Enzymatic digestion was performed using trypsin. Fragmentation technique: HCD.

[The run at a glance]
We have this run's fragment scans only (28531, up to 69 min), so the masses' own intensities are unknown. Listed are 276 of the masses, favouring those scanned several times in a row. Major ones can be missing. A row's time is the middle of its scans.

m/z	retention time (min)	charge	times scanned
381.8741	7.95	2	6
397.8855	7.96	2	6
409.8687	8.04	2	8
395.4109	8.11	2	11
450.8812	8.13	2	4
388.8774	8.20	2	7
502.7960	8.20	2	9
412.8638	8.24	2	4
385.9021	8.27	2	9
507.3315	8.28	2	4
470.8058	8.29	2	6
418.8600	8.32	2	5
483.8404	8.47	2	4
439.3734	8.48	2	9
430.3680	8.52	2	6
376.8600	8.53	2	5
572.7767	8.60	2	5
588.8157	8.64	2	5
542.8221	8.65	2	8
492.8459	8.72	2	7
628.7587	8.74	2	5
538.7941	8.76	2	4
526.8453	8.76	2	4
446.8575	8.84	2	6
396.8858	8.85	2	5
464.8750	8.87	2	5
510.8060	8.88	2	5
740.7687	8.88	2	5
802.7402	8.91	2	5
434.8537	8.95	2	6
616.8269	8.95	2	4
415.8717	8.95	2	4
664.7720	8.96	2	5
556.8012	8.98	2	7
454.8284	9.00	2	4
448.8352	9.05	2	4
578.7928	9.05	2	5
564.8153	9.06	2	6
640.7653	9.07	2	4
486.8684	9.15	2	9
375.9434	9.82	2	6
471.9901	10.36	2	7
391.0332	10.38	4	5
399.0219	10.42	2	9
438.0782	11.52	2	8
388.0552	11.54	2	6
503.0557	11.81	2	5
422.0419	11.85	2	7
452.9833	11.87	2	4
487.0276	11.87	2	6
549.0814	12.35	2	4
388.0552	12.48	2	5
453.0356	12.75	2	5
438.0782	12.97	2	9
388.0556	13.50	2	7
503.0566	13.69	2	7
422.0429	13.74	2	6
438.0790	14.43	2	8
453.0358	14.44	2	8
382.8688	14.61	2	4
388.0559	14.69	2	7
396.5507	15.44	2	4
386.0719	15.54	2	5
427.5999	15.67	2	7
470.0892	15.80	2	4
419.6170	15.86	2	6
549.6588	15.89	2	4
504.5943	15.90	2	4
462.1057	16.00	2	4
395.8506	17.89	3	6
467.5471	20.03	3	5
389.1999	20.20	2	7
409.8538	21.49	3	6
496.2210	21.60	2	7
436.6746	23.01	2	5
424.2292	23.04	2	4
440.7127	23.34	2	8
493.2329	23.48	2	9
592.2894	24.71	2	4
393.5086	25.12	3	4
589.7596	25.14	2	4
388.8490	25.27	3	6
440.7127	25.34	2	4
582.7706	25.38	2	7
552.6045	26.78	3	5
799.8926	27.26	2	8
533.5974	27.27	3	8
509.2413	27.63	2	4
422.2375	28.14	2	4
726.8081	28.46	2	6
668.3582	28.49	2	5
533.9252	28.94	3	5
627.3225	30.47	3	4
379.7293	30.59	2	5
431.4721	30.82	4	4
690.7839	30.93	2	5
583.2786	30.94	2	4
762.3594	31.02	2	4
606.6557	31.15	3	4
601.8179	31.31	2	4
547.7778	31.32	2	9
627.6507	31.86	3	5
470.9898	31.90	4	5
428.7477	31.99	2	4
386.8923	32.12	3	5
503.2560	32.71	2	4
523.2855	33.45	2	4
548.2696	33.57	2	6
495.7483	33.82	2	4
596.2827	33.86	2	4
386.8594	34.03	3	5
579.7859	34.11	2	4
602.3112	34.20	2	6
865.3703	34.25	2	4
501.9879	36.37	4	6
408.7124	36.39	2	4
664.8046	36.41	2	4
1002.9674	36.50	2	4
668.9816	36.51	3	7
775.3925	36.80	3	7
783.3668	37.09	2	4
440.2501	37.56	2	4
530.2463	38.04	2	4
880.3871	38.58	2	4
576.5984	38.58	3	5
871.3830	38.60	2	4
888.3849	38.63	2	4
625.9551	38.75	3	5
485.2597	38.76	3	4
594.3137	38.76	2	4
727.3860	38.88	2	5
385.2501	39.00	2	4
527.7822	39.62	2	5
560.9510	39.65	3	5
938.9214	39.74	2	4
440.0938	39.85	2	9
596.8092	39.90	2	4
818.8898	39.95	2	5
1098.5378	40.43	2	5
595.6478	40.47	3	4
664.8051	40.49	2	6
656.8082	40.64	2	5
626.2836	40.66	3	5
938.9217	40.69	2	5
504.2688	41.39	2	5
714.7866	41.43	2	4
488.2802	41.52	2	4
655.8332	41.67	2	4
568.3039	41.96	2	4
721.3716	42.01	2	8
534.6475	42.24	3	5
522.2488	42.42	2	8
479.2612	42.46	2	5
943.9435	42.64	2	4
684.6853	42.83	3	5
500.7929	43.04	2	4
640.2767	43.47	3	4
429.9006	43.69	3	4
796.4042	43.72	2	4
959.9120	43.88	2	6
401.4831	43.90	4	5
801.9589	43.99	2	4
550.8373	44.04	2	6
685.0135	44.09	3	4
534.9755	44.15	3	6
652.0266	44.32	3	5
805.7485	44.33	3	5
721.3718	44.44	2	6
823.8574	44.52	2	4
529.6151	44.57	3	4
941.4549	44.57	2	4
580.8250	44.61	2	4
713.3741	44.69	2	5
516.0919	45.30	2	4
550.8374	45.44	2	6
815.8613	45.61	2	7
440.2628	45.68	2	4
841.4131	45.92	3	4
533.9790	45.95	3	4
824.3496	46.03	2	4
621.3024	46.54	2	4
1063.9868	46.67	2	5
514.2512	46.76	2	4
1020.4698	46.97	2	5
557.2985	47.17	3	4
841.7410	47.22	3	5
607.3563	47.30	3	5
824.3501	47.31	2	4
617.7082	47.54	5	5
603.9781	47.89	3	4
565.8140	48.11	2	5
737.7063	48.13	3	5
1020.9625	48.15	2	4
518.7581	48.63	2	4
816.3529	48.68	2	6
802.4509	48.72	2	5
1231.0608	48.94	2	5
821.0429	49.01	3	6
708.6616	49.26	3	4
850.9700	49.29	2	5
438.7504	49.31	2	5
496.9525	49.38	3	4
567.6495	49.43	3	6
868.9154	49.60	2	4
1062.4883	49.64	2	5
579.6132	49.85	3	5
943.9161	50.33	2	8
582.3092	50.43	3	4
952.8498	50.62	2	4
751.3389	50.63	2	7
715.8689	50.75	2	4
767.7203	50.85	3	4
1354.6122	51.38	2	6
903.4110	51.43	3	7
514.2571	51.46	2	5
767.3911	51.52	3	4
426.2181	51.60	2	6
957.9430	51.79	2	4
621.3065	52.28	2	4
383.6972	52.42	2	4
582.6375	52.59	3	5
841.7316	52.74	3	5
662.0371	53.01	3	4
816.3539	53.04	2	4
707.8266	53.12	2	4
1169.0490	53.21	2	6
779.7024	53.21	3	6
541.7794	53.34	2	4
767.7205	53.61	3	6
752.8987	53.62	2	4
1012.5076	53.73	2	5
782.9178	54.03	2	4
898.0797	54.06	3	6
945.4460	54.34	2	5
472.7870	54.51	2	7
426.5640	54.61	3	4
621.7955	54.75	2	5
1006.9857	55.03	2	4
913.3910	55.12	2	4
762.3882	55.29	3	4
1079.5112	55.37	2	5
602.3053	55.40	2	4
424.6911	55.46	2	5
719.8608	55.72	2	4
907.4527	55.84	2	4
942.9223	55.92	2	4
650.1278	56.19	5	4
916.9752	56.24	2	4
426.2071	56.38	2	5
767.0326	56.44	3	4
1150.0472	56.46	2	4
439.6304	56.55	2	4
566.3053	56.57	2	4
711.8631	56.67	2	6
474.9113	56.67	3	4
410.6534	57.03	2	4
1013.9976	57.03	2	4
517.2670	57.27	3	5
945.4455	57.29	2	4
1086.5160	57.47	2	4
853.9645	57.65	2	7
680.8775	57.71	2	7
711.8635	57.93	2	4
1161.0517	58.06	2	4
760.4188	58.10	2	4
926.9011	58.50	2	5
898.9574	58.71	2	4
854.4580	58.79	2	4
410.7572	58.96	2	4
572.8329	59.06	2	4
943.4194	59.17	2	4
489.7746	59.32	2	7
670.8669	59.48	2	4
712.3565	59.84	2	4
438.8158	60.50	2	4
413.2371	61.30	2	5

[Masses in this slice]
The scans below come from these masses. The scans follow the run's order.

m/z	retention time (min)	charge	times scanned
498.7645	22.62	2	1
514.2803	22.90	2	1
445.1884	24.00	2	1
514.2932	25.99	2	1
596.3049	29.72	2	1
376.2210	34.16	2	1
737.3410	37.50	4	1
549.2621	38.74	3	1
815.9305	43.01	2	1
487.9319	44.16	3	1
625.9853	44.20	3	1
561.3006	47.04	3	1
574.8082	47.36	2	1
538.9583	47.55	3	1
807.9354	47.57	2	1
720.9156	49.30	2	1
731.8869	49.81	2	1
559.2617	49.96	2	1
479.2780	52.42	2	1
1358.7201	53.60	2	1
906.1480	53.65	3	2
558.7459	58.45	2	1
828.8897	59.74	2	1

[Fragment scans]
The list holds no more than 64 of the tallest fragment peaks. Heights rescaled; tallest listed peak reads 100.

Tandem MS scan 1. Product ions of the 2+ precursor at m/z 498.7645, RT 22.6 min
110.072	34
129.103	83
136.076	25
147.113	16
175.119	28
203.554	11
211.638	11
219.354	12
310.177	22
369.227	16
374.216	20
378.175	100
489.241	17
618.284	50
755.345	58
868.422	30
Candidate: KLHEDAQR
How sure: 99%
Close rivals: none
Peak labels:
mz,ion
175.12,y1
374.22,y3
489.24,y4
618.28,y5
755.35,y6
378.18,y6++
868.42,y7
110.07,immonium H

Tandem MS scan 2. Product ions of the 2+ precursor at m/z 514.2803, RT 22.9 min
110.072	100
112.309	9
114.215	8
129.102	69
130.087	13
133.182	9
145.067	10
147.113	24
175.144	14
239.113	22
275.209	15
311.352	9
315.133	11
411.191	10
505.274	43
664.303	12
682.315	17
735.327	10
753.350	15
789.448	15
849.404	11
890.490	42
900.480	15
Candidate: HTSLNEAKK
How sure: 90%
Close rivals: none
Peak labels:
mz,ion
147.11,y1
275.21,y2
789.45,y7
890.49,y8
239.11,b2
682.32,b6
753.35,b7
129.10,y1-H2O
130.09,y1-NH3
664.30,b6-H2O
505.27,precursor-H2O++
110.07,immonium H

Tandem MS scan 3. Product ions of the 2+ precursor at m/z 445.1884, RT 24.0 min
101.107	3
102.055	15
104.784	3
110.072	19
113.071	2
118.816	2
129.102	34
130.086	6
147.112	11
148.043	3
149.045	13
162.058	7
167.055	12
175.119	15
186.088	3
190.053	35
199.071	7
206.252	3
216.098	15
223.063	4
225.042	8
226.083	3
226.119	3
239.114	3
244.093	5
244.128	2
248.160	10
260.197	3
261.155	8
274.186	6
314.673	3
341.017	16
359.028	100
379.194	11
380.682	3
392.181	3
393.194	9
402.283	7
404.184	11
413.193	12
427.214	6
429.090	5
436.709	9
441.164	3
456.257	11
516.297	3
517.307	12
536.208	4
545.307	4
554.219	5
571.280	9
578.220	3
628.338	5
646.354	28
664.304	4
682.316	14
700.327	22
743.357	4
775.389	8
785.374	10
Candidate: (+42.01)-M(+15.99)EDAHTK
How sure: 99%
Close rivals: none
Peak labels:
mz,ion
147.11,y1
248.16,y2
456.26,y4
571.28,y5
700.33,y6
190.05,b1
129.10,y1-H2O
130.09,y1-NH3
682.32,y6-H2O
441.16,b4-CH4SO
578.22,b5-CH4SO
162.06,a1
413.19,precursor-CH4SO++
101.11,immonium K
102.06,immonium E
110.07,immonium H

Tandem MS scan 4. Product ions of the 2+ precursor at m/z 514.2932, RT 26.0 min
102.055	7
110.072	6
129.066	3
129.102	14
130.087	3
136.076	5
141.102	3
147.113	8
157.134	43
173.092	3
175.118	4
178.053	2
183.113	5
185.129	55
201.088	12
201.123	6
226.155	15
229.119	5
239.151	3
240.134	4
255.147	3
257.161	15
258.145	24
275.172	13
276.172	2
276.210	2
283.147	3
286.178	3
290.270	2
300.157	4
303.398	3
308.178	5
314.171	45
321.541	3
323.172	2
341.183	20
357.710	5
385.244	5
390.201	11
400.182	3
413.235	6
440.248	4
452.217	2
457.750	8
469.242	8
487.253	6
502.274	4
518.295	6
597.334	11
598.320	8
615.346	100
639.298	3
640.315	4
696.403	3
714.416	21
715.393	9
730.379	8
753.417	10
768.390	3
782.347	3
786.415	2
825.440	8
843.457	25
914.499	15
Candidate: LAEVPKDQK
How sure: 99%
Close rivals: none
Peak labels:
mz,ion
147.11,y1
275.17,y2
390.20,y3
518.30,y4
615.35,y5
308.18,y5++
714.42,y6
357.71,y6++
843.46,y7
914.50,y8
457.75,y8++
185.13,b2
314.17,b3
413.24,b4
753.42,b7
129.10,y1-H2O
130.09,y1-NH3
257.16,y2-H2O
258.15,y2-NH3
597.33,y5-H2O
598.32,y5-NH3
696.40,y6-H2O
825.44,y7-H2O
157.13,a2
286.18,a3
385.24,a4
173.09,internal AE-CO
201.09,internal AE
201.12,internal EV-CO
226.16,internal PK
229.12,internal EV
300.16,internal AEV
341.18,internal PKD
440.25,internal VPKD
469.24,internal PKDQ
102.06,immonium E

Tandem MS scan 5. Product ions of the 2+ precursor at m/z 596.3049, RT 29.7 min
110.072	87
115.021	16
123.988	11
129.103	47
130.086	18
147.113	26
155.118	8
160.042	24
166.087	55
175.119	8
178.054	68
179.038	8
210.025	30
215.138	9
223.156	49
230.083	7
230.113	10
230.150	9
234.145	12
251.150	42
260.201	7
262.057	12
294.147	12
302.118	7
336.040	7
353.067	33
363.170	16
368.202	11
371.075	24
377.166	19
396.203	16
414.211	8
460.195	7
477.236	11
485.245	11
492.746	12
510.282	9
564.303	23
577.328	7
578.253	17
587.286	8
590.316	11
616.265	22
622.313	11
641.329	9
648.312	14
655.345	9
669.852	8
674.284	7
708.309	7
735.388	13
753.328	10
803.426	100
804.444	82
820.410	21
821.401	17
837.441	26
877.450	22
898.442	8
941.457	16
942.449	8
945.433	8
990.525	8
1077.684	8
Candidate: HLYHALYM(+15.99)K
How sure: 99%
Close rivals: none
Peak labels:
mz,ion
147.11,y1
294.15,y2
641.33,y5
941.46,y7
251.15,b2
414.21,b3
622.31,b5
735.39,b6
368.20,b6++
898.44,b7
129.10,y1-H2O
130.09,y1-NH3
230.15,y2-CH4SO
577.33,y5-CH4SO
877.45,y7-CH4SO
396.20,b3-H2O
223.16,a2
564.30,precursor-CH4SO++
587.29,precursor-H2O++
110.07,immonium H

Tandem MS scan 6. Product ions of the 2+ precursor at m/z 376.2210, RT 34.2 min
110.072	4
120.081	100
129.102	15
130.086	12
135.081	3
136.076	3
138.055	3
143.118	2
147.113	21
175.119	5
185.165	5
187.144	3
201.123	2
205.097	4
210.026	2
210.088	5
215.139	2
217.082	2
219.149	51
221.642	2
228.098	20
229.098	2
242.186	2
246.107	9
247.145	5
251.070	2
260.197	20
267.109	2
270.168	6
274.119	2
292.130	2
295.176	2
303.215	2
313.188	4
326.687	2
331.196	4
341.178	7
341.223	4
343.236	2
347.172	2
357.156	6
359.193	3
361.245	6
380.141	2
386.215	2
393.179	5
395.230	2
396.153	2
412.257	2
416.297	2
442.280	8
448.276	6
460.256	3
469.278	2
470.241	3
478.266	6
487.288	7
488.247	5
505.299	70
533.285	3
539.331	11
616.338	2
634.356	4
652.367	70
Candidate: VFGSTIK
How sure: 99%
Close rivals: none
Peak labels:
mz,ion
147.11,y1
260.20,y2
361.25,y3
448.28,y4
505.30,y5
652.37,y6
326.69,y6++
247.15,b2
129.10,y1-H2O
130.09,y1-NH3
242.19,y2-H2O
343.24,y3-H2O
487.29,y5-H2O
634.36,y6-H2O
219.15,a2
187.14,internal TI-CO
205.10,internal FG
215.14,internal TI
228.10,internal GST-H2O
246.11,internal GST
274.12,internal FGS-H2O
292.13,internal FGS
359.19,internal GSTI
393.18,internal FGST
120.08,immonium F

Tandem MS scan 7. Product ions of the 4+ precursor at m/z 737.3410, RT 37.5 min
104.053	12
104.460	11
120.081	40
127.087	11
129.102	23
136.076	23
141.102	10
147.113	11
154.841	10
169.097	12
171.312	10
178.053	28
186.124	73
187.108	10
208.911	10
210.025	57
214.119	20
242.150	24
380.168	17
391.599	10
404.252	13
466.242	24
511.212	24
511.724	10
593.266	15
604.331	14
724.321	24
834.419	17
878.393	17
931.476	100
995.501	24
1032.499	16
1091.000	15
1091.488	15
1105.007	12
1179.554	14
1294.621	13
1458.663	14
Candidate: NVNQHMPGPGGNERYDFTPTEAEKEK isolated at M+1
How sure: 70%
Close rivals: NVNQHMPGPGGN(+0.98)ERYDFTPTEAEKEK 15%
Either deamidation, or the instrument picked a heavier isotope.
Peak labels (best match):
mz,ion
147.11,y1
404.25,y3
604.33,y5
834.42,y7
931.48,y8
466.24,y8++
1294.62,y11
214.12,b2
724.32,b6
878.39,b8
129.10,y1-H2O
593.27,b12-H2O++
186.12,a2
380.17,internal NQH
511.21,internal NQHM
104.05,immonium M
120.08,immonium F
136.08,immonium Y

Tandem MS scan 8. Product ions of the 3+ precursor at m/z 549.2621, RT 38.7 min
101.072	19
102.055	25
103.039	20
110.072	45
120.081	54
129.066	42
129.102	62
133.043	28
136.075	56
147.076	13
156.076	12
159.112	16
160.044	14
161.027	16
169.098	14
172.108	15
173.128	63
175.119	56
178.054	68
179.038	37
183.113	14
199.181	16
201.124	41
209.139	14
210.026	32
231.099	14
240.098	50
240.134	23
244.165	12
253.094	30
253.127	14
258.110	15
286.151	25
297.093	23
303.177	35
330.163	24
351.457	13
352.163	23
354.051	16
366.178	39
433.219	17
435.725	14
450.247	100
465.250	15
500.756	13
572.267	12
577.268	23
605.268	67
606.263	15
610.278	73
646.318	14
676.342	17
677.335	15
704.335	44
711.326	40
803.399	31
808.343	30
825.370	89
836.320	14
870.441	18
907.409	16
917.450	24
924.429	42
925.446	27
Candidate: EQLDHVVNTC(+57.02)FQR
How sure: 99%
Close rivals: none
Peak labels:
mz,ion
175.12,y1
303.18,y2
450.25,y3
610.28,y4
711.33,y5
825.37,y6
924.43,y7
258.11,b2
286.15,y2-NH3
433.22,y3-NH3
808.34,y6-NH3
907.41,y7-NH3
572.27,y9-NH3++
240.10,b2-H2O
605.27,b5-H2O
704.34,b6-H2O
803.40,b7-H2O
917.45,b8-H2O
102.06,a1
253.09,internal DH
352.16,internal DHV
366.18,internal LDH
465.25,internal LDHV
101.07,immonium Q
110.07,immonium H
120.08,immonium F
133.04,immonium C(cam)

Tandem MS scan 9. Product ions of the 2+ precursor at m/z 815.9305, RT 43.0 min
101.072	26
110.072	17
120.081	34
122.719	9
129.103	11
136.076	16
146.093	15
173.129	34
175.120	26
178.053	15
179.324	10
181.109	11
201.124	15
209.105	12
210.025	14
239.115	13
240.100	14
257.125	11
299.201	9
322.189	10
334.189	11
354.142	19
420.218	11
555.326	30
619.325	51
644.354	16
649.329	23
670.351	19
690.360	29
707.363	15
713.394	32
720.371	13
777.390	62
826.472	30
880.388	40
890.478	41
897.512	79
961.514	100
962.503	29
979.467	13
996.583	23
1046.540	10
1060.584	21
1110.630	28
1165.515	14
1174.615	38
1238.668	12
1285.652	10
Candidate: SLQQNVALSAPIM(+15.99)SR
How sure: 99%
Close rivals: none
Peak labels:
mz,ion
175.12,y1
619.33,y5
690.36,y6
777.39,y7
890.48,y8
961.51,y9
1060.58,y10
1174.62,y11
201.12,b2
670.35,b6
555.33,y5-CH4SO
713.39,y7-CH4SO
897.51,y9-CH4SO
996.58,y10-CH4SO
1110.63,y11-CH4SO
1285.65,y12-NH3
707.36,y13-NH3++
173.13,a2
257.13,internal QQ
101.07,immonium Q

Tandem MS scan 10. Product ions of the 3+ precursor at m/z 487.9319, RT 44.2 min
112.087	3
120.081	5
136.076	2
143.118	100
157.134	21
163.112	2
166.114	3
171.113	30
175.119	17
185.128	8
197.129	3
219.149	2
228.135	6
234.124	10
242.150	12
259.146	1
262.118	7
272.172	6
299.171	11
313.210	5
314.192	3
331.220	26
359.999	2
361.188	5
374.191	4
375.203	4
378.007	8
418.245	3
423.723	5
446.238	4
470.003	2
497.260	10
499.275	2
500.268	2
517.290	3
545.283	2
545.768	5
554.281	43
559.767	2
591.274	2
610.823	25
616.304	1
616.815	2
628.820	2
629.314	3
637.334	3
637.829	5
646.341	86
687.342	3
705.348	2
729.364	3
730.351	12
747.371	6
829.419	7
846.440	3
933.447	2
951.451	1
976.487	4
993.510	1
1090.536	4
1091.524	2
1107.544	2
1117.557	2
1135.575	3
Candidate: GIAINFVTEADRR
How sure: 99%
Close rivals: none
Peak labels:
mz,ion
175.12,y1
331.22,y2
166.11,y2++
259.15,y4++
747.37,y6
374.19,y6++
846.44,y7
423.72,y7++
993.51,y8
497.26,y8++
1107.54,y9
554.28,y9++
610.82,y10++
646.34,y11++
171.11,b2
242.15,b3
313.21,y2-H2O
314.19,y2-NH3
499.28,y4-H2O
729.36,y6-H2O
730.35,y6-NH3
829.42,y7-NH3
976.49,y8-NH3
1090.54,y9-NH3
545.77,y9-NH3++
637.33,y11-H2O++
637.83,y11-NH3++
143.12,a2
157.13,internal IA-CO
185.13,internal IA
228.14,internal IN
234.12,internal NF-CO
262.12,internal NF
299.17,internal AIN
361.19,internal NFV
375.20,internal INF
446.24,internal AINF
112.09,immonium R-NH3
120.08,immonium F

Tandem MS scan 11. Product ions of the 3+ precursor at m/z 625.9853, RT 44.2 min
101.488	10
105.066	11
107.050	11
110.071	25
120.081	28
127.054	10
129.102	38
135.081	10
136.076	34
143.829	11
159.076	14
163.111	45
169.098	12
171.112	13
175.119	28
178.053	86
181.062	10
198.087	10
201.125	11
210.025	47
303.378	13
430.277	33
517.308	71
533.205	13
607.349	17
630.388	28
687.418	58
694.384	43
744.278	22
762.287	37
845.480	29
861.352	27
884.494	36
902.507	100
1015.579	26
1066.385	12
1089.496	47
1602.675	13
Candidate: SDDKDNSVLGGTGLSGVVR
How sure: 99%
Close rivals: none
Peak labels:
mz,ion
175.12,y1
430.28,y4
517.31,y5
630.39,y6
687.42,y7
845.48,y9
902.51,y10
1015.58,y11
762.29,b7
861.35,b8
884.49,y10-H2O
744.28,b7-H2O
159.08,internal GT
171.11,internal LG

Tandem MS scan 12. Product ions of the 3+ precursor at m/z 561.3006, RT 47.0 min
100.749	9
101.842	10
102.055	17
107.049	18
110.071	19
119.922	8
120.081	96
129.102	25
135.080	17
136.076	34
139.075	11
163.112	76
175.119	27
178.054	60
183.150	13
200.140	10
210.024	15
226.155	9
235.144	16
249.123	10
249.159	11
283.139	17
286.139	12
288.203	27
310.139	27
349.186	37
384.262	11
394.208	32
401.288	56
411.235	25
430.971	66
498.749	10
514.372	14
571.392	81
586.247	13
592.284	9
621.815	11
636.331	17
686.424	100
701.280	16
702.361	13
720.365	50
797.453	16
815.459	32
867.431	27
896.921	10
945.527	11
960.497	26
Candidate: KPGQPPDFEDGLILR
How sure: 99%
Close rivals: none
Peak labels:
mz,ion
175.12,y1
288.20,y2
401.29,y3
514.37,y4
571.39,y5
686.42,y6
815.46,y7
636.33,y11++
226.16,b2
411.24,b4
720.37,b7
867.43,b8
498.75,b9++
384.26,y3-NH3
797.45,y7-H2O
394.21,b4-NH3
702.36,b7-H2O
283.14,internal PGQ
286.14,internal DGL
310.14,internal PPD
586.25,internal PPDFE
701.28,internal PPDFED
102.06,immonium E
120.08,immonium F

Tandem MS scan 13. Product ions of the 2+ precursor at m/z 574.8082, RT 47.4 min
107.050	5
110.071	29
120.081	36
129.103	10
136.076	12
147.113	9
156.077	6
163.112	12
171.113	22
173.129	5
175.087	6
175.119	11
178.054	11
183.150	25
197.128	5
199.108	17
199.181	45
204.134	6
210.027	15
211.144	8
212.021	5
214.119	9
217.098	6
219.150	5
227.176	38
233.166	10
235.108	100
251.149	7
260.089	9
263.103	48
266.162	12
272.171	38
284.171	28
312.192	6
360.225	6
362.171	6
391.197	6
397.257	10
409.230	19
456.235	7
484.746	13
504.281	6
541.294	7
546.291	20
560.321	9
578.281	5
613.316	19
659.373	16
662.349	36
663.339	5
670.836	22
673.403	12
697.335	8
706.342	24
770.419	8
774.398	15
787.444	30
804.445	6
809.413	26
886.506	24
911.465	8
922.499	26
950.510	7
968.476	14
Candidate: DFVNLYLHK
How sure: 99%
Close rivals: none
Peak labels:
mz,ion
147.11,y1
284.17,y2
397.26,y3
560.32,y4
673.40,y5
787.44,y6
886.51,y7
263.10,b2
362.17,b3
129.10,y1-H2O
266.16,y2-H2O
770.42,y6-NH3
235.11,a2
391.20,internal NLY
504.28,internal NLYL
110.07,immonium H
120.08,immonium F
136.08,immonium Y

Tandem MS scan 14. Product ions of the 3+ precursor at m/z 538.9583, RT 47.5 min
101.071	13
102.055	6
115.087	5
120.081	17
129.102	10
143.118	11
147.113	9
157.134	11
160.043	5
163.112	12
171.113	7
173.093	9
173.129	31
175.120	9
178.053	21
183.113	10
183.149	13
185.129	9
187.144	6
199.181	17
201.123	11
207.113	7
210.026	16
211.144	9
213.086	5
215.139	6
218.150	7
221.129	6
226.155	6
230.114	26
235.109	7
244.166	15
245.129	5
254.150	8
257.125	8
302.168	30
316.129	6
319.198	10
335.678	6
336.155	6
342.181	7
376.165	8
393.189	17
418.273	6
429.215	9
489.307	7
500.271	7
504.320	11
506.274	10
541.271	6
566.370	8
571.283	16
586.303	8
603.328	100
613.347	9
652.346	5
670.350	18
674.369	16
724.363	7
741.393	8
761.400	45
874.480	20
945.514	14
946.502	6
Against scan 9, this peptide measures about 15.99 Da lighter. Recurring here: scan 9's b2, b6 and y1. Moved by the same mass: scan 9's y5 to 603.33, y6 to 674.37, y7 to 761.40, y8 to 874.48, y9 to 945.51.
Candidate: SLQQNVALSAPIMSR
How sure: 99%
Close rivals: none
Peak labels:
mz,ion
175.12,y1
393.19,y3
506.27,y4
603.33,y5
302.17,y5++
674.37,y6
761.40,y7
874.48,y8
945.51,y9
201.12,b2
571.28,b5
670.35,b6
741.39,b7
245.13,y2-NH3
376.17,y3-NH3
586.30,y5-NH3
183.11,b2-H2O
652.35,b6-H2O
724.36,b7-NH3
173.13,a2
143.12,internal VA-CO
157.13,internal AL-CO
171.11,internal VA
183.15,internal PI-CO
185.13,internal AL
211.14,internal PI
257.13,internal QQ
429.22,internal PIMS
101.07,immonium Q

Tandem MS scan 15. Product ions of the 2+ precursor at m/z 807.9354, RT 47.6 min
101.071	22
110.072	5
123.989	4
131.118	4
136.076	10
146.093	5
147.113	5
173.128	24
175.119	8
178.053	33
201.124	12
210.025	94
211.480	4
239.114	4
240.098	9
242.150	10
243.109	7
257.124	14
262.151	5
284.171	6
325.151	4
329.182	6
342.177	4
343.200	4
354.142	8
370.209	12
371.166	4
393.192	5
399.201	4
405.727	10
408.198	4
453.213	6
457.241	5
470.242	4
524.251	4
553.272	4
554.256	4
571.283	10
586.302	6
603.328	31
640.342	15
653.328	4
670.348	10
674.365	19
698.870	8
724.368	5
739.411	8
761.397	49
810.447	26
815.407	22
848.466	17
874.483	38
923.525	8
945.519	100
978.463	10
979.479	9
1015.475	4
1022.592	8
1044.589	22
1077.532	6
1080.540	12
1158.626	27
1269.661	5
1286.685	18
The same neutral mass as scan 14, at another charge and at about the same time. Recurring here: that scan's b6, y1, y3, y5, y6, y7, y8 and y9.
Candidate: SLQQNVALSAPIMSR
How sure: 99%
Close rivals: none
Peak labels:
mz,ion
175.12,y1
262.15,y2
393.19,y3
603.33,y5
674.37,y6
761.40,y7
874.48,y8
945.52,y9
1044.59,y10
1158.63,y11
1286.69,y12
201.12,b2
329.18,b3
457.24,b4
571.28,b5
670.35,b6
586.30,y5-NH3
1269.66,y12-NH3
698.87,y13-H2O++
553.27,b5-H2O
554.26,b5-NH3
653.33,b6-NH3
724.37,b7-NH3
173.13,a2
242.15,internal LQ
243.11,internal QN
257.12,internal QQ
342.18,internal QNV
343.20,internal ALSA
370.21,internal LQQ
371.17,internal QQN
101.07,immonium Q

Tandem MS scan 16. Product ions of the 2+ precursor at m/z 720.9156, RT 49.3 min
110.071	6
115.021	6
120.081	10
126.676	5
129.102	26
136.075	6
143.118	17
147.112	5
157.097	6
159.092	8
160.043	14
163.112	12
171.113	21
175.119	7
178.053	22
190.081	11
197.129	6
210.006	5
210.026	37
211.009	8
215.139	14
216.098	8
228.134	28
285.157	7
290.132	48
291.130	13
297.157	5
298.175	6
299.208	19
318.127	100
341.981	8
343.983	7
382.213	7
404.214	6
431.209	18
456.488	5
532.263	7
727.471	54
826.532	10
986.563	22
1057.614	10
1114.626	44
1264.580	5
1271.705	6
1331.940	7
Candidate: AVGVGAC(+57.02)VPVTALVK
How sure: 99%
Close rivals: none
Peak labels:
mz,ion
147.11,y1
727.47,y7
826.53,y8
986.56,y9
1057.61,y10
1114.63,y11
171.11,b2
228.13,b3
129.10,y1-H2O
143.12,a2
285.16,internal GVGA
298.18,internal PVT

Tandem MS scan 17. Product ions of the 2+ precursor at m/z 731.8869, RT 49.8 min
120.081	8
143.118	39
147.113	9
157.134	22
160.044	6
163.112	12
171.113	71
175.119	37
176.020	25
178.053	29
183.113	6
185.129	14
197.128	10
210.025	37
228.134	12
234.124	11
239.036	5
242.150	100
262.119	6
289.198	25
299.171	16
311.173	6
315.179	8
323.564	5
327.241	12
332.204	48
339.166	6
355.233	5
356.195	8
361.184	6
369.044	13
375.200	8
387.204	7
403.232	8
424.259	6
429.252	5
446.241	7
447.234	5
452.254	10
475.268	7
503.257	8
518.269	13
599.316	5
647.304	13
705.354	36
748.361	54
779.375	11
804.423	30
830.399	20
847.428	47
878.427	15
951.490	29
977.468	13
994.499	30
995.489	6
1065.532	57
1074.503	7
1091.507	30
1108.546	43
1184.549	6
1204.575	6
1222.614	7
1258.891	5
Compared with scan 10, the neutral mass is about 0.99 Da heavier. Shared peaks include that scan's b2, b3 and y1. Shifted by that mass: scan 10's y2 to 332.20, y6 to 748.36, y7 to 847.43, y8 to 994.50, y9 to 1108.55.
Candidate: GIAINFVTEADR(+0.98)R
How sure: 90%
Close rivals: none
Peak labels:
mz,ion
175.12,y1
332.20,y2
447.23,y3
518.27,y4
748.36,y6
847.43,y7
994.50,y8
1108.55,y9
171.11,b2
242.15,b3
355.23,b4
315.18,y2-NH3
830.40,y7-NH3
977.47,y8-NH3
1091.51,y9-NH3
452.25,b5-NH3
599.32,b6-NH3
143.12,a2
327.24,a4
157.13,internal IA-CO
185.13,internal IA
228.13,internal IN
234.12,internal NF-CO
262.12,internal NF
299.17,internal AIN
375.20,internal INF
446.24,internal AINF
120.08,immonium F

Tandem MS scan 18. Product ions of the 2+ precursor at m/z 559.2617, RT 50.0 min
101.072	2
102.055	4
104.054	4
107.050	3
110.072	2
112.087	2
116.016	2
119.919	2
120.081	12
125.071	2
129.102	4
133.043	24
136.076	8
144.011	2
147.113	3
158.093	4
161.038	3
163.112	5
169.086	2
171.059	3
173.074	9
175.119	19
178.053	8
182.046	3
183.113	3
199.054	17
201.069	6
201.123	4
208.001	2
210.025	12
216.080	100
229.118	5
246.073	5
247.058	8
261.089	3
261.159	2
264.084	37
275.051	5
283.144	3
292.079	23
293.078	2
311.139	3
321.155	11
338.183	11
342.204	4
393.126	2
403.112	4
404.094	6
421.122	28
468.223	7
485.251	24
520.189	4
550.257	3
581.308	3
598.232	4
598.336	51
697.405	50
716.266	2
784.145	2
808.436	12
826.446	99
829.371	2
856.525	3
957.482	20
Candidate: C(+57.02)MEVLFYR
How sure: 99%
Close rivals: none
Peak labels:
mz,ion
175.12,y1
338.18,y2
485.25,y3
598.34,y4
697.41,y5
826.45,y6
957.48,y7
292.08,b2
421.12,b3
520.19,b4
158.09,y1-NH3
321.16,y2-NH3
468.22,y3-NH3
581.31,y4-NH3
808.44,y6-H2O
403.11,b3-H2O
133.04,a1
264.08,a2
393.13,a3
550.26,precursor-H2O++
201.12,internal EV-CO
229.12,internal EV
261.09,internal ME
261.16,internal LF
283.14,internal FY-CO
311.14,internal FY
342.20,internal EVL
102.06,immonium E
104.05,immonium M
112.09,immonium R-NH3
120.08,immonium F
136.08,immonium Y

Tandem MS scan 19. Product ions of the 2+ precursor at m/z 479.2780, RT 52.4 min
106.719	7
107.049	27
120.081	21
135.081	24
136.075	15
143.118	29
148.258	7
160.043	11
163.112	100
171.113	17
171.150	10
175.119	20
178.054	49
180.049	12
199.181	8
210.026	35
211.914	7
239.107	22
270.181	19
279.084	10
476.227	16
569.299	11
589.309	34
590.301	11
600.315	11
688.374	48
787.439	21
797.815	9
Candidate: GLVVLWDR
How sure: 99%
Close rivals: none
Peak labels:
mz,ion
175.12,y1
476.23,y3
589.31,y4
688.37,y5
787.44,y6
171.11,b2
270.18,b3
143.12,a2

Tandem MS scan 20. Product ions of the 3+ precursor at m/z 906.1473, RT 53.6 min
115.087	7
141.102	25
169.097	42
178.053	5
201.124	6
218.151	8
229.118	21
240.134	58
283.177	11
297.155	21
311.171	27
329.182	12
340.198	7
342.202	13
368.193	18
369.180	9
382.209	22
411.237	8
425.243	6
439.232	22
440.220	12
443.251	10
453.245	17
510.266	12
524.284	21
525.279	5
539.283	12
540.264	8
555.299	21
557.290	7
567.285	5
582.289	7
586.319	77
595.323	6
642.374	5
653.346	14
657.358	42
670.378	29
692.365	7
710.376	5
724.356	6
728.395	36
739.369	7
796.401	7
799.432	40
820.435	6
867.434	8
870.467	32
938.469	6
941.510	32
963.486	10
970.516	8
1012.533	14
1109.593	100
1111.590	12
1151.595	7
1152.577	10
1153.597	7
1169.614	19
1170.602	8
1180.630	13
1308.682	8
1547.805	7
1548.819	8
Candidate: DLITNIGSGVGAAPAAGAAPAAAAAAPAAEAK
How sure: 99%
Close rivals: none
Peak labels:
mz,ion
218.15,y2
586.32,y6
657.36,y7
329.18,y7++
728.40,y8
799.43,y9
870.47,y10
941.51,y11
1012.53,y12
1109.59,y13
555.30,y13++
1180.63,y14
1308.68,y16
1547.81,y19
229.12,b2
342.20,b3
443.25,b4
557.29,b5
670.38,b6
970.52,b10
1169.61,b13
425.24,b4-H2O
539.28,b5-H2O
540.26,b5-NH3
653.35,b6-NH3
710.38,b7-NH3
1151.60,b13-H2O
1152.58,b13-NH3
201.12,a2
141.10,internal AP-CO
169.10,internal AP
240.13,internal AAP
297.16,internal GAAP
311.17,internal AAPA
368.19,internal PAAGA
369.18,internal PAAE
382.21,internal PAAAA
439.23,internal PAAGAA
453.25,internal PAAAAA
1548.82,y19 isotope

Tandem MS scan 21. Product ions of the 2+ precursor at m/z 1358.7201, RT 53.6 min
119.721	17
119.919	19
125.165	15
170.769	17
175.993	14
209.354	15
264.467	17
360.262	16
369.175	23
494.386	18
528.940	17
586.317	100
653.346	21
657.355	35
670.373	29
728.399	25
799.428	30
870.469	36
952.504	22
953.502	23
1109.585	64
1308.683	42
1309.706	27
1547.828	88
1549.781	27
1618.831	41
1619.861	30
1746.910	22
The same neutral mass as scan 20, at another charge and at about the same time. The peaks in common include scan 20's y6, y7, y8, y9, y10, y13, y16 and y19.
Candidate: DLITNIGSGVGAAPAAGAAPAAAAAAPAAEAK
How sure: 90%
Close rivals: none
Peak labels:
mz,ion
586.32,y6
657.36,y7
728.40,y8
799.43,y9
870.47,y10
1109.59,y13
1308.68,y16
1547.83,y19
1618.83,y20
1746.91,y22
670.37,b6
653.35,b6-NH3
952.50,b10-H2O
953.50,b10-NH3
369.18,internal PAAE

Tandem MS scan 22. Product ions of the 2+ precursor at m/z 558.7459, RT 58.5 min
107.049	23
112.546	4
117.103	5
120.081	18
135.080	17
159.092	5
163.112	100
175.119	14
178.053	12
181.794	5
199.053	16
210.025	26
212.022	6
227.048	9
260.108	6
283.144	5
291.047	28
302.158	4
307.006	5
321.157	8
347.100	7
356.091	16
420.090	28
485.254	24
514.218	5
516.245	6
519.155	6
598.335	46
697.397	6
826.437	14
Against scan 18, this peptide measures about 1.03 Da lighter. The peaks in common include that scan's y1, y3, y4, y5 and y6. Shifted by that mass: that scan's b2 to 291.05, b3 to 420.09, b4 to 519.16.
Candidate: C(+39.99)M(+15.99)EVLFYR
How sure: 90%
Close rivals: none
Peak labels:
mz,ion
175.12,y1
485.25,y3
598.34,y4
697.40,y5
826.44,y6
291.05,b2
420.09,b3
519.16,b4
321.16,y2-NH3
227.05,b2-CH4SO
356.09,b3-CH4SO
120.08,immonium F

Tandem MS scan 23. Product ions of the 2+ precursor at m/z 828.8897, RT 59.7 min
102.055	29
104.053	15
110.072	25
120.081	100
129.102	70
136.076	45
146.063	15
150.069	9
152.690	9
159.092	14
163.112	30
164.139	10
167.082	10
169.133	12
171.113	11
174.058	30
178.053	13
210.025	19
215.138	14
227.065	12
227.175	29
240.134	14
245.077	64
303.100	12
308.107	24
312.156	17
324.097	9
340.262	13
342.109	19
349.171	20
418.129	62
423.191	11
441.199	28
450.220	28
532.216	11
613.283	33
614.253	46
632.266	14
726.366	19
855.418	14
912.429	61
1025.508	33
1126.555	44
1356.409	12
Candidate: (+42.01)-MEDLTIGEIYTSDK
How sure: 99%
Close rivals: none
Peak labels:
mz,ion
349.17,y3
450.22,y4
613.28,y5
726.37,y6
855.42,y7
912.43,y8
1025.51,y9
1126.56,y10
174.06,b1
303.10,b2
418.13,b3
632.27,b5
129.10,y1-H2O
614.25,b5-H2O
146.06,a1
171.11,internal IG
215.14,internal LT
227.07,internal ED-H2O
245.08,internal ED
102.06,immonium E
104.05,immonium M
136.08,immonium Y

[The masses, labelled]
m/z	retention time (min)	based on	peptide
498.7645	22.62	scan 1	KLHEDAQR
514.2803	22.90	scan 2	HTSLNEAKK
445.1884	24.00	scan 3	(+42.01)-M(+15.99)EDAHTK
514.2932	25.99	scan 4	LAEVPKDQK
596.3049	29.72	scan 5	HLYHALYM(+15.99)K
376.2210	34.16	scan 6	VFGSTIK
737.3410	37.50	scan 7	NVNQHMPGPGGNERYDFTPTEAEKEK isolated at M+1 (uncertain)
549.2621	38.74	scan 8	EQLDHVVNTC(+57.02)FQR
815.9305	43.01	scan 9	SLQQNVALSAPIM(+15.99)SR
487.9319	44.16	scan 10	GIAINFVTEADRR
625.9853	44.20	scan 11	SDDKDNSVLGGTGLSGVVR
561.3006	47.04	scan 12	KPGQPPDFEDGLILR
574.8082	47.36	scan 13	DFVNLYLHK
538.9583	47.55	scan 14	SLQQNVALSAPIMSR
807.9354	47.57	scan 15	SLQQNVALSAPIMSR
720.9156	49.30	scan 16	AVGVGAC(+57.02)VPVTALVK
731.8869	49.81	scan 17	GIAINFVTEADR(+0.98)R
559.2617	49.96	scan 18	C(+57.02)MEVLFYR
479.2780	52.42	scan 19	GLVVLWDR
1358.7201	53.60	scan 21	DLITNIGSGVGAAPAAGAAPAAAAAAPAAEAK
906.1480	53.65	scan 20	DLITNIGSGVGAAPAAGAAPAAAAAAPAAEAK
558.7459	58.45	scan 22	C(+39.99)M(+15.99)EVLFYR
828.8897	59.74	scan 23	(+42.01)-MEDLTIGEIYTSDK